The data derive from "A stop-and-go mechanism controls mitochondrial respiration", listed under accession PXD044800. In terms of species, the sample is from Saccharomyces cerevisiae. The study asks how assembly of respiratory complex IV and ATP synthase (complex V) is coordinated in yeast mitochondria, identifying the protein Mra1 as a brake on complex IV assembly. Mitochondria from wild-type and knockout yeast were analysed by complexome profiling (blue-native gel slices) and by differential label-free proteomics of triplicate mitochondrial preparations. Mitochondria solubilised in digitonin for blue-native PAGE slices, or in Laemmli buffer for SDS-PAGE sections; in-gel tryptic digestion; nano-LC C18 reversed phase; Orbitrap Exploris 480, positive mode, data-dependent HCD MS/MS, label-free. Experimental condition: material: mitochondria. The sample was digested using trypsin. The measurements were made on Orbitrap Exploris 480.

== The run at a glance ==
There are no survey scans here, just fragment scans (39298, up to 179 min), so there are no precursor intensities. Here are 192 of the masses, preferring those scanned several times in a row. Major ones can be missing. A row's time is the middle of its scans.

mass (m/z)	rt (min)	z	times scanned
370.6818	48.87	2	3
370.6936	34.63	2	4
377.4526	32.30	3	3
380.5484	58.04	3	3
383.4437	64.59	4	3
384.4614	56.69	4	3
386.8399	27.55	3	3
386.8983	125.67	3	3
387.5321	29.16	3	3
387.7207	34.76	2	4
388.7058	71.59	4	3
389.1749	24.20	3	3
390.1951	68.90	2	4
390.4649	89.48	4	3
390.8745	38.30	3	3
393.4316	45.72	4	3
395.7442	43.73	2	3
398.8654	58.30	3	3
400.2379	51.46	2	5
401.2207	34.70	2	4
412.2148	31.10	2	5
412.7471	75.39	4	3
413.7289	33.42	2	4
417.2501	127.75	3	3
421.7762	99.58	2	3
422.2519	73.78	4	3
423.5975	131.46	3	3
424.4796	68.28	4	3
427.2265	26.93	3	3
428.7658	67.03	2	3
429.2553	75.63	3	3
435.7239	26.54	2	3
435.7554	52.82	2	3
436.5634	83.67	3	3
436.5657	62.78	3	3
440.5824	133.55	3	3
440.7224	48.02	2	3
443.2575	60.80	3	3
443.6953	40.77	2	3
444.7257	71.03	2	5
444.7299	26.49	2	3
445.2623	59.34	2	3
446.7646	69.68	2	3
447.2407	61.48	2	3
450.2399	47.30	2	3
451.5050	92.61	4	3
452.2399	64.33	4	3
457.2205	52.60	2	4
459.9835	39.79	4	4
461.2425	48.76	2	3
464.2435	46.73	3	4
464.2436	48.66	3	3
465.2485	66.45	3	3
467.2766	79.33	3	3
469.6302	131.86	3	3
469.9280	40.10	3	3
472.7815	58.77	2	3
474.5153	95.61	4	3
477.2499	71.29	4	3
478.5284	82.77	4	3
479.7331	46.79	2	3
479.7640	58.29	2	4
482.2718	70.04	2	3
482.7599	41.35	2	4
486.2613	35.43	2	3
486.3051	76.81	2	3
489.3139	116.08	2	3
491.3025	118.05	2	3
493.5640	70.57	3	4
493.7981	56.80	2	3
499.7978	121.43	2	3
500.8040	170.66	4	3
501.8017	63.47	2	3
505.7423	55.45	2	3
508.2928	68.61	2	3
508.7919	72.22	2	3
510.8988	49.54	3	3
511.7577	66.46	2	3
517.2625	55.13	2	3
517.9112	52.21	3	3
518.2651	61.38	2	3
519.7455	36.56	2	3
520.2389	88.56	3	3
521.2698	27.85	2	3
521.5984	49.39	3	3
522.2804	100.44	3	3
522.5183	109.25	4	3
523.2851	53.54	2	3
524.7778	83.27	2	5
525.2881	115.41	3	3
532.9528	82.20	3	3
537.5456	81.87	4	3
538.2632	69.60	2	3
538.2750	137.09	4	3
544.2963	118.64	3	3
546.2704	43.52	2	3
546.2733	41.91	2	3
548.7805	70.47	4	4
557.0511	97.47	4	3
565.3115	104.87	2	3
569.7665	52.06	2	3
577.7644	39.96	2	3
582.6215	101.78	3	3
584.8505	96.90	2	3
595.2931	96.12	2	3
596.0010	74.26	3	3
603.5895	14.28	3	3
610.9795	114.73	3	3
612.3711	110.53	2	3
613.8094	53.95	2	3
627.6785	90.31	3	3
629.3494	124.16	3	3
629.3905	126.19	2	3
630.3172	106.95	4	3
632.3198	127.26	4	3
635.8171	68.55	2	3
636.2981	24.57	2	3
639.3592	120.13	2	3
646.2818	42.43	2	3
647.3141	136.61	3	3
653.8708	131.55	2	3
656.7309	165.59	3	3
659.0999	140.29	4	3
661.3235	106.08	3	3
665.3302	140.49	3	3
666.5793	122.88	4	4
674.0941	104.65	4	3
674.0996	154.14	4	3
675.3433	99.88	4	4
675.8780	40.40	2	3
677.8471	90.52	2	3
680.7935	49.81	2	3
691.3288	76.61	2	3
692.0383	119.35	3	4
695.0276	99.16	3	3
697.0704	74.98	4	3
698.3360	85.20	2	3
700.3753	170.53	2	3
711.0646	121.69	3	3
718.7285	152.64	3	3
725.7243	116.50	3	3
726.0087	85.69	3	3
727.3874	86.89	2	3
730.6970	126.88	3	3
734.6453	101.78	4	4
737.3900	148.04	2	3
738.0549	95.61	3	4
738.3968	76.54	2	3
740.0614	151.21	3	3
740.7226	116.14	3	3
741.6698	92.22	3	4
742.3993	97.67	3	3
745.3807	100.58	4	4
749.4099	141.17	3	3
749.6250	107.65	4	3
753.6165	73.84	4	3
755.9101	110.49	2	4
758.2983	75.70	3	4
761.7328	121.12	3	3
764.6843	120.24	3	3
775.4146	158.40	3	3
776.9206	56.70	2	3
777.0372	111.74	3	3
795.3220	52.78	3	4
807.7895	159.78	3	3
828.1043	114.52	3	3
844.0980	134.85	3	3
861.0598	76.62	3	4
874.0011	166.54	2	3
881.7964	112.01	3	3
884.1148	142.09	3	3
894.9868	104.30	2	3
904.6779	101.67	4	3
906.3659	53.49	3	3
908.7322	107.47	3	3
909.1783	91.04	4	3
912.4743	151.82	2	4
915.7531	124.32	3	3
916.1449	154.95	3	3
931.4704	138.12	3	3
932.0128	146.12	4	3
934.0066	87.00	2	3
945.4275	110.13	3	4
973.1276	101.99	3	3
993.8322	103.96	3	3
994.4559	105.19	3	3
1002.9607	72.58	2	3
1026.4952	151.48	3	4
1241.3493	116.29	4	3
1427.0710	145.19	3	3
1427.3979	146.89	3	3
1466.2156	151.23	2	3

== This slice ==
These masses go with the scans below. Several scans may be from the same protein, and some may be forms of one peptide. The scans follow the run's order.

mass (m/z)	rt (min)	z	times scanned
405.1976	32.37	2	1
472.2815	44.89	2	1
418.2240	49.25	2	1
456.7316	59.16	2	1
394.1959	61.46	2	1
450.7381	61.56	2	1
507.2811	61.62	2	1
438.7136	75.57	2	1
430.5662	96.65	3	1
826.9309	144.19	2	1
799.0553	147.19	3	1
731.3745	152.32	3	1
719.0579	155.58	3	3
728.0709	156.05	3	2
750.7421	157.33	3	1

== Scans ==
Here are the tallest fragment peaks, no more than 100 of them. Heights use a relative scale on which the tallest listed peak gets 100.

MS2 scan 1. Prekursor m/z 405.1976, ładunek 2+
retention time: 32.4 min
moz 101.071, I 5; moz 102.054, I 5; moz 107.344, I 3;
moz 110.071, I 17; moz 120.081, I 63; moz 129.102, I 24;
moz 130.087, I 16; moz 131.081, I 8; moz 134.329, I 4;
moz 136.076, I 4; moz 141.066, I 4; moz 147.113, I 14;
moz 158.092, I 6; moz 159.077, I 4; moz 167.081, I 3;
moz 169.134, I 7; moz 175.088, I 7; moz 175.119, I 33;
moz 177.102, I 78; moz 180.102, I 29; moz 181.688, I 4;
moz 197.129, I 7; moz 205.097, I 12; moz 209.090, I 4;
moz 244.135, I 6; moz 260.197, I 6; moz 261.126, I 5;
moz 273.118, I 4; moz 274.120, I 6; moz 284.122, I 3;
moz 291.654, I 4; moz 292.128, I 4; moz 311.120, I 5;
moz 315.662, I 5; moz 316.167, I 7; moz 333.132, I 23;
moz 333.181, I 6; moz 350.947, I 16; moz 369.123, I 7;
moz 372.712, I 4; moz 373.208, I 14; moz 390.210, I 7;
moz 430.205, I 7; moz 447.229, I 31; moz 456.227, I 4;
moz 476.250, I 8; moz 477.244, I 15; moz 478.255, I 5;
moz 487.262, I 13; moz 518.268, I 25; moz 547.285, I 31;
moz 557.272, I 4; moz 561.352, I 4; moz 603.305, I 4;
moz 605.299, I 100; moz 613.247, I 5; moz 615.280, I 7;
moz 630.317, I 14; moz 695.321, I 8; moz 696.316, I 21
Fragment annotation: 120.08 immonium F, 131.08 int. SA-CO, 141.07 int. SA-H2O, 158.09 y1-NH3+, 159.08 int. SA, 175.12 y1+, 177.10 a2+, 205.10 b2+, 273.12 int. SAN, 274.12 b3-H2O+, 292.13 b3+, 430.21 y4-NH3+, 447.23 y4+, 518.27 y5+, 605.30 y6+
Likeliest peptide: GFSANSAR
Confidence: 0.65
From: Keratin, type II cytoskeletal 6A (KRT6A, P02538, Homo sapiens) (or a close relative), a common contaminant, if the peptide is right

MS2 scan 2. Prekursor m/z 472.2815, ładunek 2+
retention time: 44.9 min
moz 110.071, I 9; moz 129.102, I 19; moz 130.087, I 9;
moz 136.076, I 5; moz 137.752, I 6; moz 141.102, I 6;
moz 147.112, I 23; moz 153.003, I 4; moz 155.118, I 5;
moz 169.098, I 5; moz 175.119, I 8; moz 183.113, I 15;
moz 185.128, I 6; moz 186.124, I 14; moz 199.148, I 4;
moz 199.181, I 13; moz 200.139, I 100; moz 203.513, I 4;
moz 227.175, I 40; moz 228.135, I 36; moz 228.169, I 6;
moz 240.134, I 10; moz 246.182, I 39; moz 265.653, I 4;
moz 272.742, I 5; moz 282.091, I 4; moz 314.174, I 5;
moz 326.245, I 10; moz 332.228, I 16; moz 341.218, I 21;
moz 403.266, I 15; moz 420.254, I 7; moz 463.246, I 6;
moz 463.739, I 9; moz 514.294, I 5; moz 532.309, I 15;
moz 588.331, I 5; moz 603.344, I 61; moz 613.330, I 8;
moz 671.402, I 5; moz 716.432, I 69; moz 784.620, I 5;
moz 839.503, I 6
Fragment annotation: 129.10 y1-H2O+, 130.09 y1-NH3+, 147.11 y1+, 185.13 int. LA, 199.18 int. LL-CO, 200.14 a2+, 227.18 int. LL, 228.14 b2+, 332.23 y2+, 341.22 b3+, 403.27 y3+, 514.29 y4-H2O+, 532.31 y4+, 603.34 y5+, 716.43 y6+
Likeliest peptide: NLLAEAK[+57.0215]K
Confidence: 0.90
From: ATP synthase subunit delta, mitochondrial (ATP16, Q12165) (or a close relative)

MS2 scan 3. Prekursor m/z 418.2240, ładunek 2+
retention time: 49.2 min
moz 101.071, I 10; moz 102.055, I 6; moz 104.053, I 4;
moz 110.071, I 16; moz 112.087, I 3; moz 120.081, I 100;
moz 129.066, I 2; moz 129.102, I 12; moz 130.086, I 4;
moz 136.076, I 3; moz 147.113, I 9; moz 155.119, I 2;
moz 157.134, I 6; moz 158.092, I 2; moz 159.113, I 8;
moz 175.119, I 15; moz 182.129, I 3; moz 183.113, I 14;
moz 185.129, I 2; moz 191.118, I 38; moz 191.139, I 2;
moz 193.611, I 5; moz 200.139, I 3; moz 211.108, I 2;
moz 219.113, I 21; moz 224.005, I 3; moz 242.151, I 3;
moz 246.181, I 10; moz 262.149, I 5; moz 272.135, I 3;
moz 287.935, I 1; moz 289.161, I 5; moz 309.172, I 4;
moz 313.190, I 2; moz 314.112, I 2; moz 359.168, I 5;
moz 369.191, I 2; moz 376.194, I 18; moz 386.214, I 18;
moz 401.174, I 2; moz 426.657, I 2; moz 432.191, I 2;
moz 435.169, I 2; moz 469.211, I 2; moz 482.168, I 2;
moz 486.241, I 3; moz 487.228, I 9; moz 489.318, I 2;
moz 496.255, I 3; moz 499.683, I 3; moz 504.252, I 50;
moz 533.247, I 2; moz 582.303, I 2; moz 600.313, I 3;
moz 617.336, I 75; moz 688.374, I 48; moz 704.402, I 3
Fragment annotation: 101.07 immonium Q, 112.09 immonium R-NH3, 120.08 immonium F, 157.13 int. AI-CO, 158.09 y1-NH3+, 175.12 y1+, 185.13 int. AI, 191.12 a2+, 219.11 b2+, 242.15 int. IQ, 262.15 y2+, 309.17 y5++, 313.19 int. AIQ, 359.17 y3-NH3+, 376.19 y3+, 486.24 y4-H2O+, 487.23 y4-NH3+, 504.25 y4+, 600.31 y5-NH3+, 617.34 y5+, 688.37 y6+
Likeliest peptide: FAIQNSR
Confidence: 0.99
From: Uncharacterized protein YLR283W, mitochondrial (YLR283W, Q05867)

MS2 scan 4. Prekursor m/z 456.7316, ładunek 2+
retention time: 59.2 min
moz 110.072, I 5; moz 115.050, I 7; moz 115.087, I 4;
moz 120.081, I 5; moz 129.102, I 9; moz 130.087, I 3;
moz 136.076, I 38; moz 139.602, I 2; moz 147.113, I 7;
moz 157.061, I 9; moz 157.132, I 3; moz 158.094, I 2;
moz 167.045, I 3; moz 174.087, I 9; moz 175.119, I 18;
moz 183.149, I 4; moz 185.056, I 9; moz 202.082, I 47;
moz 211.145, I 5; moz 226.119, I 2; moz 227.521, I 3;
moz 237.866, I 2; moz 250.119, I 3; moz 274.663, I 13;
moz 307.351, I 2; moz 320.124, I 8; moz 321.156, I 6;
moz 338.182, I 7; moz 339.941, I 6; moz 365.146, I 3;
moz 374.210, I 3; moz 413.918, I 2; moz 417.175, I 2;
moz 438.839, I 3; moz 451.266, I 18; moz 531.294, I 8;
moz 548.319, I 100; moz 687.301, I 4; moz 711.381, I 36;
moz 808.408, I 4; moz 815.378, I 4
Fragment annotation: 136.08 immonium Y, 158.09 y1-NH3+, 174.09 a2+, 175.12 y1+, 183.15 int. PI-CO, 185.06 b2-NH3+, 202.08 b2+, 211.15 int. PI, 274.66 y4++, 321.16 y2-NH3+, 338.18 y2+, 365.15 b3+, 374.21 int. YPI, 451.27 y3+, 531.29 y4-NH3+, 548.32 y4+, 711.38 y5+
Likeliest peptide: SNYPIYR
Confidence: 0.99
From: Small ribosomal subunit protein mS46 (RSM28, Q03430)

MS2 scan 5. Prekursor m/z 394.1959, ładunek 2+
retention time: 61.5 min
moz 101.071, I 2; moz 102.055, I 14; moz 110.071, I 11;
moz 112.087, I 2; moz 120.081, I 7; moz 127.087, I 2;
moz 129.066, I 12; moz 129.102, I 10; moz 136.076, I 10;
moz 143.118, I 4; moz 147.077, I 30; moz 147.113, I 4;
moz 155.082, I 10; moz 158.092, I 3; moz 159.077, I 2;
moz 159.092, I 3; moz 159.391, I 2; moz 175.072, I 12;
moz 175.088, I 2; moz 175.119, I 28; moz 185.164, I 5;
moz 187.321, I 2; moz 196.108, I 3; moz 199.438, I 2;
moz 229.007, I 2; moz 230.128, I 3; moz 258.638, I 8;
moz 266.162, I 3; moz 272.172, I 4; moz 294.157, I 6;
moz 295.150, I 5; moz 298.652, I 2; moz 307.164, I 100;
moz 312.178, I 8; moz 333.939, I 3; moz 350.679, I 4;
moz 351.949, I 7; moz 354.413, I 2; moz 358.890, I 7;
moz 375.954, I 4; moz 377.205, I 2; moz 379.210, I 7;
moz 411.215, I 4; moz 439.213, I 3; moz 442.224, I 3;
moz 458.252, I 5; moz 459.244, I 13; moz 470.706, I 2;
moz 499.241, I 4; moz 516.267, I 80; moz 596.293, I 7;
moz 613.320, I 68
Fragment annotation: 110.07 immonium H, 112.09 immonium R-NH3, 120.08 immonium F, 127.09 int. PG-CO, 147.08 a2+, 155.08 int. PG, 158.09 y1-NH3+, 175.07 b2+, 175.12 y1+, 258.64 y4++, 295.15 y2-NH3+, 298.65 y5-NH3++, 307.16 y5++, 312.18 y2+, 350.68 y6++, 442.22 y3-NH3+, 459.24 y3+, 499.24 y4-NH3+, 516.27 y4+, 596.29 y5-NH3+, 613.32 y5+
Likeliest peptide: SSPGFHR
Confidence: 0.99
From: MIOREX complex component 7 (MRX7, P53869)

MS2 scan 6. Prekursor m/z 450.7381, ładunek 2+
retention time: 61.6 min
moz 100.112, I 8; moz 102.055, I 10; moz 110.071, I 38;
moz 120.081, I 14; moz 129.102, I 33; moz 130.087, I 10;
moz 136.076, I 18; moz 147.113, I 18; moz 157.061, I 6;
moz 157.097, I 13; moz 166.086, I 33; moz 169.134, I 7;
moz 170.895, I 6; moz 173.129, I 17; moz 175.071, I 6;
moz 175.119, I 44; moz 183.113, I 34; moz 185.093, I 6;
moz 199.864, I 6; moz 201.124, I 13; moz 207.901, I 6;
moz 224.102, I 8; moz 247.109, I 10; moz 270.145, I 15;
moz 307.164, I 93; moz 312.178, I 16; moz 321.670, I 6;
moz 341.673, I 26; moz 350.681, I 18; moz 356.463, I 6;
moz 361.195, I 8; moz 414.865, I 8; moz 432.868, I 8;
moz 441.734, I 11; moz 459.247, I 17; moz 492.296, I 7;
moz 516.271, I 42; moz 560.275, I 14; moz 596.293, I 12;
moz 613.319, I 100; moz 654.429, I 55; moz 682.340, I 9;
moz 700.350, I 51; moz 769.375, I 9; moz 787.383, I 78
Compared with scan 5, this peptide measures about 113.08 Da heavier. Shared peaks include that scan's y1+, y2+, y3+, y4+, y5+, y5++ and y6++.
Fragment annotation: 110.07 immonium H, 120.08 immonium F, 157.06 int. SS-H2O, 157.10 int. SP-CO, 173.13 a2+, 175.07 int. SS, 175.12 y1+, 183.11 b2-H2O+, 185.09 int. SP, 201.12 b2+, 270.15 b3-H2O+, 307.16 y5++, 312.18 y2+, 341.67 y6-H2O++, 350.68 y6++, 441.73 precursor-H2O++, 459.25 y3+, 516.27 y4+, 596.29 y5-NH3+, 613.32 y5+, 682.34 y6-H2O+, 700.35 y6+, 769.38 y7-H2O+, 787.38 y7+
Likeliest peptide: LSSPGFHR
Confidence: 0.99
From: MIOREX complex component 7 (MRX7, P53869)

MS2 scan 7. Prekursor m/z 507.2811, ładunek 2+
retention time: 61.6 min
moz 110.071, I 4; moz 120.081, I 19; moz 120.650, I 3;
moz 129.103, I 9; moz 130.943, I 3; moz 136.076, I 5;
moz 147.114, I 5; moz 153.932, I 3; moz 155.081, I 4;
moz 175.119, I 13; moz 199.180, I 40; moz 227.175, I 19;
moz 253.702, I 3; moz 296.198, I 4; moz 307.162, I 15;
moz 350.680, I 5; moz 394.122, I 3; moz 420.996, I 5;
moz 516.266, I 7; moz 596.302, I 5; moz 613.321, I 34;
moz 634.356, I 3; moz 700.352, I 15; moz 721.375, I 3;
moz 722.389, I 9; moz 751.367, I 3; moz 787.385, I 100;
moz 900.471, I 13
Compared with scan 6, this peptide measures about 113.09 Da heavier. Recurring here: that scan's y1+, y4+, y5+, y5++, y6+, y6++ and y7+.
Fragment annotation: 110.07 immonium H, 120.08 immonium F, 155.08 int. PG, 175.12 y1+, 199.18 a2+, 227.18 b2+, 296.20 b3-H2O+, 307.16 y5++, 350.68 y6++, 516.27 y4+, 613.32 y5+, 700.35 y6+, 787.39 y7+, 900.47 y8+
Likeliest peptide: LLSSPGFHR
Confidence: 0.99
From: MIOREX complex component 7 (MRX7, P53869)

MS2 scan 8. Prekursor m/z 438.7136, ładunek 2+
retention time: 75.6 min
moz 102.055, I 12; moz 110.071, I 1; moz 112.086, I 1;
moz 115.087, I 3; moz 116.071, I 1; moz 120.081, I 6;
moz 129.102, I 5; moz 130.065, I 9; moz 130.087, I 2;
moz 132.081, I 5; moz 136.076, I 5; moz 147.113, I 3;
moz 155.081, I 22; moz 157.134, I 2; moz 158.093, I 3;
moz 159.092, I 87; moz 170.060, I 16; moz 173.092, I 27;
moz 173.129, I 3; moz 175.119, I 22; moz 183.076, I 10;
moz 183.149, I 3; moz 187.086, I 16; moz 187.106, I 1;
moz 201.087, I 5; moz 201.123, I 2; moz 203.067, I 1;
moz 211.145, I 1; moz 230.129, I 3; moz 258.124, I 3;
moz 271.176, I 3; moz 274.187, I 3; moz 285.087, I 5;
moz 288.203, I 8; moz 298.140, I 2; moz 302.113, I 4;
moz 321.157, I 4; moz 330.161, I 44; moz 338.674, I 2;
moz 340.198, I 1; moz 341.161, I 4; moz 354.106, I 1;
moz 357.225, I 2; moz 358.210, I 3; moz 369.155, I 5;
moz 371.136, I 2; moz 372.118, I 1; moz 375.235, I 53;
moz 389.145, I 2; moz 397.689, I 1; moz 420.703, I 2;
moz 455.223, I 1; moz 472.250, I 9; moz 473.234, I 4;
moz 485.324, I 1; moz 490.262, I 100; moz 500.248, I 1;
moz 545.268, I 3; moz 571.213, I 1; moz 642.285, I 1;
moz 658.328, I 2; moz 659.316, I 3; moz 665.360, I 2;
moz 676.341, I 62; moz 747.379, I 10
Fragment annotation: 102.06 a1+, 112.09 immonium R-NH3, 158.09 y1-NH3+, 159.09 immonium W, 173.09 a2+, 173.13 int. SI-CO, 175.12 y1+, 183.08 b2-H2O+, 201.09 b2+, 201.12 int. SI, 203.07 int. DS, 230.13 int. AW-CO, 258.12 int. AW, 271.18 y2-NH3+, 288.20 y2+, 302.11 int. WD, 330.16 y5-NH3++, 338.67 y5++, 357.23 y3-H2O+, 358.21 y3-NH3+, 369.16 b3-H2O+, 371.14 int. WDS-H2O, 375.24 y3+, 389.15 int. WDS, 472.25 y4-H2O+, 473.23 y4-NH3+, 490.26 y4+, 571.21 b5-H2O+, 658.33 y5-H2O+, 659.32 y5-NH3+, 676.34 y5+, 747.38 y6+
Likeliest peptide: EAWDSIR
Confidence: 0.99
From: Cytochrome c oxidase assembly protein COX20, mitochondrial (COX20, Q04935)

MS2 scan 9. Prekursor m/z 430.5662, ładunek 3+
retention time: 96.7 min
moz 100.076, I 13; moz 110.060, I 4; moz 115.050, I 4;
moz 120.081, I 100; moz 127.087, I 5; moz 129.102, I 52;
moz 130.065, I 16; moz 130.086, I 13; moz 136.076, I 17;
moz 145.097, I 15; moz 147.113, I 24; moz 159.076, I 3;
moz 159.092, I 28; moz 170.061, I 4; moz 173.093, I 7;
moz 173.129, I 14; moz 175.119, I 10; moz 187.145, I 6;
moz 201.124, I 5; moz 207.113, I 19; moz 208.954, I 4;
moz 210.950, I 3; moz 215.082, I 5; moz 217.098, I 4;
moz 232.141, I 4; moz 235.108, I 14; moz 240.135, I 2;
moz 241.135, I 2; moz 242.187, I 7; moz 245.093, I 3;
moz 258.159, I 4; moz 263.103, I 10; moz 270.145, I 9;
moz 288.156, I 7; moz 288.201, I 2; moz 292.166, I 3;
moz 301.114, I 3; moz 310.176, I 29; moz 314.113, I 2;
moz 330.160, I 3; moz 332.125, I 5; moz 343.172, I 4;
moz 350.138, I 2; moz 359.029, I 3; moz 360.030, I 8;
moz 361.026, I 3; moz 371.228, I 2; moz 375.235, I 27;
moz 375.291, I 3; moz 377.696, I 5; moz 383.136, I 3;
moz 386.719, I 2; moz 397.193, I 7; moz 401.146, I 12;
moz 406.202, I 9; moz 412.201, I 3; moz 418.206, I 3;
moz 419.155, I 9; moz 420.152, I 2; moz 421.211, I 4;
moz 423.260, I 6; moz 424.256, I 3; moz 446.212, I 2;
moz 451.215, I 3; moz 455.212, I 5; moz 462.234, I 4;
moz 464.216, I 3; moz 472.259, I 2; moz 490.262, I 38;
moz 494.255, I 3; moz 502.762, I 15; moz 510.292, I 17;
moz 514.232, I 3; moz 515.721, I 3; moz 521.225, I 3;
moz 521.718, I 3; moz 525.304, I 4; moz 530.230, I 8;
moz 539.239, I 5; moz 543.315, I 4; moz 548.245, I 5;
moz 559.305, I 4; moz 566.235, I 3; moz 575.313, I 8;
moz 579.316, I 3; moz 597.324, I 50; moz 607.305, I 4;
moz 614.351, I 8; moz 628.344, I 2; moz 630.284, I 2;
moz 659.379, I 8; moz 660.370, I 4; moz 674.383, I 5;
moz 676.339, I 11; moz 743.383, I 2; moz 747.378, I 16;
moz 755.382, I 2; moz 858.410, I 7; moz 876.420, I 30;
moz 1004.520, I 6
Relative to scan 8, this peptide measures about 413.26 Da heavier. Shared peaks include scan 8's y1+, y2+, y3+, y4+, y5+ and y6+. Shifted by that mass: that scan's b2+ to 614.35 (b6+ here).
Fragment annotation: 145.10 a2+, 159.09 immonium W, 173.09 b2+, 175.12 y1+, 288.20 y2+, 330.16 y5-NH3++, 371.23 int. LKE, 375.24 y3+, 490.26 y4+, 502.76 y8++, 525.30 b5-H2O+, 543.32 b5+, 559.31 y9++, 597.32 b6-NH3+, 614.35 b6+, 676.34 y5+, 747.38 y6+, 858.41 y7-H2O+, 876.42 y7+, 1004.52 y8+
Likeliest peptide: ATLKEAWDSIR
Confidence: 0.99
From: Cytochrome c oxidase assembly protein COX20, mitochondrial (COX20, Q04935)

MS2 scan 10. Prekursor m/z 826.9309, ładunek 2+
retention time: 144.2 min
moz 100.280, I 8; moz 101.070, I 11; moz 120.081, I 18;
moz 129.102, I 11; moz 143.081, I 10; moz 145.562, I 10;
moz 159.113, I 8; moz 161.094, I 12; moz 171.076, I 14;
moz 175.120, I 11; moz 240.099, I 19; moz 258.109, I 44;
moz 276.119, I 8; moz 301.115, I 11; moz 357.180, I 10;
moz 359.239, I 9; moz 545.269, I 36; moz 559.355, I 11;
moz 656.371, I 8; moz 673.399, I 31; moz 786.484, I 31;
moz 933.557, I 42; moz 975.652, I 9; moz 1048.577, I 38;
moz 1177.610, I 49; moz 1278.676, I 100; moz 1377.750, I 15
Fragment annotation: 120.08 immonium F, 161.09 a2+, 171.08 b2-H2O+, 175.12 y1+, 258.11 b3-H2O+, 276.12 b3+, 357.18 b4-H2O+, 359.24 y3+, 559.36 y5+, 656.37 y6-NH3+, 673.40 y6+, 786.48 y7+, 933.56 y8+, 1048.58 y9+, 1177.61 y10+, 1278.68 y11+, 1377.75 y12+
Likeliest peptide: STSVTEDFINSILAR
Confidence: 0.99
From: Small ribosomal subunit protein mS46 (RSM28, Q03430)

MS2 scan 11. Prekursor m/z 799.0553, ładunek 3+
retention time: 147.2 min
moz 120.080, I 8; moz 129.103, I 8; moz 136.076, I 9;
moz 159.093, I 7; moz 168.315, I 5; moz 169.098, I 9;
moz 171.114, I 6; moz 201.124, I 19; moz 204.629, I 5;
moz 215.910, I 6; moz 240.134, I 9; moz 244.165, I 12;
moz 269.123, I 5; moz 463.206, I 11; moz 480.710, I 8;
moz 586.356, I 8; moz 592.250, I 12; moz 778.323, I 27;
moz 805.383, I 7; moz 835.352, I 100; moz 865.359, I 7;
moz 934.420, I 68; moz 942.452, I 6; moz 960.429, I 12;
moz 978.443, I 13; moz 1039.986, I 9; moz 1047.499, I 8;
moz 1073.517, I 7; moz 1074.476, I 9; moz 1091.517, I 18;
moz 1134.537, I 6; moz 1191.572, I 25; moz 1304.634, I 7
Fragment annotation: 159.09 immonium W, 171.11 int. LG, 201.12 int. SL, 269.12 b3-H2O+, 463.21 y3+, 592.25 y4+, 778.32 b7+, 835.35 y6+, 865.36 b8+, 934.42 y7+, 960.43 b9-H2O+, 978.44 b9+, 1047.50 y8+, 1073.52 b10-H2O+, 1074.48 b10-NH3+, 1091.52 b10+, 1134.54 y9+, 1191.57 y10+, 1304.63 y11+
Likeliest peptide: ATNWAM[+15.9949]SSLILGSIVGWEQC[+57.0215]R
Confidence: 0.99
From: Cytochrome c oxidase assembly protein COX20, mitochondrial (COX20, Q04935)

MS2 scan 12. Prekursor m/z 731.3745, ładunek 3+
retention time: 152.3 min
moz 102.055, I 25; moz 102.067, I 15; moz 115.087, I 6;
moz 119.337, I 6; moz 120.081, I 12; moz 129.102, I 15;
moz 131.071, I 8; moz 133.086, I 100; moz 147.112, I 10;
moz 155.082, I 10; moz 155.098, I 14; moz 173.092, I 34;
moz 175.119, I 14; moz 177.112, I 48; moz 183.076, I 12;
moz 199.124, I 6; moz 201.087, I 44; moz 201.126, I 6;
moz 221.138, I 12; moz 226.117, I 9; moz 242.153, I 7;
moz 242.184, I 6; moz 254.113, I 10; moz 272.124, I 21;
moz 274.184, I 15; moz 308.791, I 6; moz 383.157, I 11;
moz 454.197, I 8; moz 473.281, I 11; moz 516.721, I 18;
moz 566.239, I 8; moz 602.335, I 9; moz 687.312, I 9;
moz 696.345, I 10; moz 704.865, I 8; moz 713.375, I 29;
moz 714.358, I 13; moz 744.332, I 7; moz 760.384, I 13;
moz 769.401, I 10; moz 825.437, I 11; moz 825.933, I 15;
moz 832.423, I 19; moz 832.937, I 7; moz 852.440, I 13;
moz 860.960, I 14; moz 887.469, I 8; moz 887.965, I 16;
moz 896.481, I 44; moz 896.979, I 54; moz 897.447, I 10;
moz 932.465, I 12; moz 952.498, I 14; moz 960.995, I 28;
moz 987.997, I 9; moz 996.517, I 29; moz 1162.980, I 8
Fragment annotation: 102.06 a1+, 129.10 y1-H2O+, 147.11 y1+, 173.09 a2+, 183.08 b2-H2O+, 201.09 b2+, 242.18 y2-H2O+, 254.11 b3-H2O+, 272.12 b3+, 383.16 b4-H2O+, 454.20 b5-H2O+, 704.87 y12++, 760.38 y13-NH3++, 825.44 y14++, 825.93 y14++ isotope, 852.44 y15-NH3++, 860.96 y15++, 887.47 y16-H2O++, 887.97 y16-NH3++, 896.48 y16++, 896.98 y16++ isotope, 961.00 y17++, 988.00 y18-NH3++, 996.52 y18++
Likeliest peptide: EAAEAAIQVEVLENLQSVLK + a calcium ion in place of two protons (+37.947 Da) (site open)
Confidence: 0.40
From: ATP synthase subunit delta, mitochondrial (ATP16, Q12165), if the peptide is right

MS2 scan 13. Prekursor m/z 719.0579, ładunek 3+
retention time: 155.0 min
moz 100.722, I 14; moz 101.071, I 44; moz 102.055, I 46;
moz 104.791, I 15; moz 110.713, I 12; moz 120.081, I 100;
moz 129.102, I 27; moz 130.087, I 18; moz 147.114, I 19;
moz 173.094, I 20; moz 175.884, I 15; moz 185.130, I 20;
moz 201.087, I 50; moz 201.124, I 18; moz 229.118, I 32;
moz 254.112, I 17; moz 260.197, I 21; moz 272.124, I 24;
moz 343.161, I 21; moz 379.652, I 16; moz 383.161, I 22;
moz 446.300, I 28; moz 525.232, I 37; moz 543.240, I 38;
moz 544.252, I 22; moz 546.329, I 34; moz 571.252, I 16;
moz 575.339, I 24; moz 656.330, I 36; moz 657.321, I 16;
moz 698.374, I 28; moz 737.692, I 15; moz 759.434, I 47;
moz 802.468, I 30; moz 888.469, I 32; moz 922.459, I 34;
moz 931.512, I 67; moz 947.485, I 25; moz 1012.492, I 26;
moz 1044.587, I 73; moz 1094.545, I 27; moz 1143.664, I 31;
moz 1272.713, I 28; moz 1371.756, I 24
Fragment annotation: 101.07 immonium Q, 102.06 a1+, 129.10 y1-H2O+, 130.09 y1-NH3+, 147.11 y1+, 173.09 a2+, 185.13 int. AI, 201.09 b2+, 201.12 int. VE-CO, 229.12 int. VE, 254.11 b3-H2O+, 260.20 y2+, 272.12 b3+, 343.16 int. AAEA, 383.16 b4-H2O+, 446.30 y4+, 525.23 b6-H2O+, 543.24 b6+, 575.34 y5+, 656.33 b7+, 802.47 y7+, 931.51 y8+, 1012.49 b10+, 1044.59 y9+, 1094.55 b11-NH3+, 1143.66 y10+, 1272.71 y11+, 1371.76 y12+
Likeliest peptide: EAAEAAIQVEVLENLQ[+0.9840]SVLK
Confidence: 0.95
From: ATP synthase subunit delta, mitochondrial (ATP16, Q12165)

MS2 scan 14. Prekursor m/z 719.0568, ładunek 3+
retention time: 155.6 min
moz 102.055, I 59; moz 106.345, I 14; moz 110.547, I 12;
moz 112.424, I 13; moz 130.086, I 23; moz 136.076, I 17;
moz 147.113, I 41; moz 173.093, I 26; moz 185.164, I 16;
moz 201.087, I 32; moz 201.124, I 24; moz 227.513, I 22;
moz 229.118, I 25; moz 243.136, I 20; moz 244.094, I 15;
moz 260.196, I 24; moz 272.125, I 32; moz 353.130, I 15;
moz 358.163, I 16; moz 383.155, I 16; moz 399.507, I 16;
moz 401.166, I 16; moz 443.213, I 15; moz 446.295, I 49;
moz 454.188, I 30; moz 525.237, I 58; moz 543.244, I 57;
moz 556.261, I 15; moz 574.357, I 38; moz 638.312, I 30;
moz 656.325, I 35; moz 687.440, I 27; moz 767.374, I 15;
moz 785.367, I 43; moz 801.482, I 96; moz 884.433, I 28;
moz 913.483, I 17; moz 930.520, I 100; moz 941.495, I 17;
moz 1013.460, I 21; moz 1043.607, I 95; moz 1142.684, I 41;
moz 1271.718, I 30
Same precursor as scan 13. A modification may sit on another residue here, which would move the fragments between the two sites. Recurring here: scan 13's b2+, b3+, b6+, b7+, y1+, y2+ and y4+.
Fragment annotation: 102.06 a1+, 130.09 y1-NH3+, 147.11 y1+, 173.09 a2+, 201.09 b2+, 201.12 int. Q[+0.9840]V-CO, 229.12 int. Q[+0.9840]V, 243.14 int. IQ[+0.9840], 244.09 int. EN, 260.20 y2+, 272.13 b3+, 358.16 int. Q[+0.9840]VE, 383.16 b4-H2O+, 401.17 b4+, 446.30 y4+, 454.19 b5-H2O+, 525.24 b6-H2O+, 543.24 b6+, 574.36 y5+, 638.31 b7-H2O+, 656.33 b7+, 687.44 y6+, 785.37 b8+, 801.48 y7+, 884.43 b9+, 930.52 y8+, 1043.61 y9+, 1142.68 y10+, 1271.72 y11+
Likeliest peptide: EAAEAAIQ[+0.9840]VEVLENLQSVLK
Confidence: 0.95
From: ATP synthase subunit delta, mitochondrial (ATP16, Q12165)

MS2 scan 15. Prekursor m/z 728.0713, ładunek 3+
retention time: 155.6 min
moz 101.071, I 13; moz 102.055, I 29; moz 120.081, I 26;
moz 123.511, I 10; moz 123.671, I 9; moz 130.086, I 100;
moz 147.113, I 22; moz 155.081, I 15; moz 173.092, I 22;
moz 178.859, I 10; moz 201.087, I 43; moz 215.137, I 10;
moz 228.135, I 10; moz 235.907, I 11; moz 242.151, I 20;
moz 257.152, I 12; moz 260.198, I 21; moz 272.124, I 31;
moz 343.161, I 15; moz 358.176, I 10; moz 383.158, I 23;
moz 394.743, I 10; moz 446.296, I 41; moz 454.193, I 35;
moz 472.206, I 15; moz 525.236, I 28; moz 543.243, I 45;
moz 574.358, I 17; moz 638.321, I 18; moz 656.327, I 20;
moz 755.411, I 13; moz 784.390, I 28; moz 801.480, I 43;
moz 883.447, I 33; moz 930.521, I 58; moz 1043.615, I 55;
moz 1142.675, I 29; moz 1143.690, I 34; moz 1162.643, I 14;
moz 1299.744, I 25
Fragment annotation: nothing assigned
Likeliest peptide: no reliable match

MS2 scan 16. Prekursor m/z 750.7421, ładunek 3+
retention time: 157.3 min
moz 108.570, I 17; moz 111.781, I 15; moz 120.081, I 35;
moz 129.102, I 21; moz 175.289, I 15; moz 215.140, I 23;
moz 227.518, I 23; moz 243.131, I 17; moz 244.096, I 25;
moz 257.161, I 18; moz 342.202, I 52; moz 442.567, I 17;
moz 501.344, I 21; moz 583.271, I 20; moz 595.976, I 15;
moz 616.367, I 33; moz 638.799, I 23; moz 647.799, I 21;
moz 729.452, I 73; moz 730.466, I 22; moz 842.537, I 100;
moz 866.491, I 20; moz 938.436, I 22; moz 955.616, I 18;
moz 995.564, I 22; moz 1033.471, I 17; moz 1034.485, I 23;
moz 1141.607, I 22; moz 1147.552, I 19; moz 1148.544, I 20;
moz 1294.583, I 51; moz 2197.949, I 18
Fragment annotation: 129.10 y1-H2O+, 215.14 a2+, 243.13 b2+, 257.16 y2-H2O+, 342.20 int. IID, 501.34 y4+, 583.27 b10++, 616.37 y5+, 638.80 b11-H2O++, 647.80 b11++, 729.45 y6+, 842.54 y7+, 938.44 b8+, 955.62 y8+, 1034.49 b9-NH3+, 1147.55 b10-H2O+, 1148.54 b10-NH3+, 1294.58 b11+
Likeliest peptide: ELNSIHDELNEIIIDLLQK picked at isotope +1
Confidence: 0.90
From: Uncharacterized protein YLR283W, mitochondrial (YLR283W, Q05867)

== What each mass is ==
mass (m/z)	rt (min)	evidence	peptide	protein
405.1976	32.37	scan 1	GFSANSAR (uncertain)	KRT6A of Homo sapiens (or a close relative), a contaminant, if the peptide is right
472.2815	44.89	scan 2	NLLAEAK[+57.0215]K	ATP16 (or a close relative)
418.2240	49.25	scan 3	FAIQNSR	YLR283W
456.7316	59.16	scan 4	SNYPIYR	RSM28
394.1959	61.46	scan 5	SSPGFHR	MRX7
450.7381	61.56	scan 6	LSSPGFHR	MRX7
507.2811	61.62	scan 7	LLSSPGFHR	MRX7
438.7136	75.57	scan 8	EAWDSIR	COX20
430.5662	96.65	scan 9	ATLKEAWDSIR	COX20
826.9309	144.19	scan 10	STSVTEDFINSILAR	RSM28
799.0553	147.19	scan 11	ATNWAM[+15.9949]SSLILGSIVGWEQC[+57.0215]R	COX20
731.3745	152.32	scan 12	EAAEAAIQVEVLENLQSVLK + a calcium ion in place of two protons (+37.947 Da) (site open) (only a guess)	ATP16, if the peptide is right
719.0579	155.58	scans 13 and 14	EAAEAAIQVEVLENLQ[+0.9840]SVLK	ATP16
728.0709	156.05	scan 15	unknown	-
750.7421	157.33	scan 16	ELNSIHDELNEIIIDLLQK picked at isotope +1	YLR283W

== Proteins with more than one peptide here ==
- Scans 2, 13 and 14: 2 peptides of ATP synthase subunit delta, mitochondrial (ATP16, Q12165). These scans cover residues 125-132 and 141-160 of its 160 residues. 1 of the peptides could also come from a close relative. Scan 12 may belong here too.
- Scans 3 and 16: 2 peptides of Uncharacterized protein YLR283W, mitochondrial (YLR283W, Q05867). These scans cover residues 167-173 and 190-208 of its 314 residues.
- Scans 4 and 10: 2 peptides of Small ribosomal subunit protein mS46 (RSM28, Q03430). These scans cover residues 15-29 and 236-242 of its 361 residues.
- Scans 5, 6 and 7: 3 peptides of MIOREX complex component 7 (MRX7, P53869). These scans cover residues 14-22 of its 86 residues.
- Scans 8, 9 and 11: 3 peptides of Cytochrome c oxidase assembly protein COX20, mitochondrial (COX20, Q04935). These scans cover residues 63-73 and 116-136 of its 205 residues.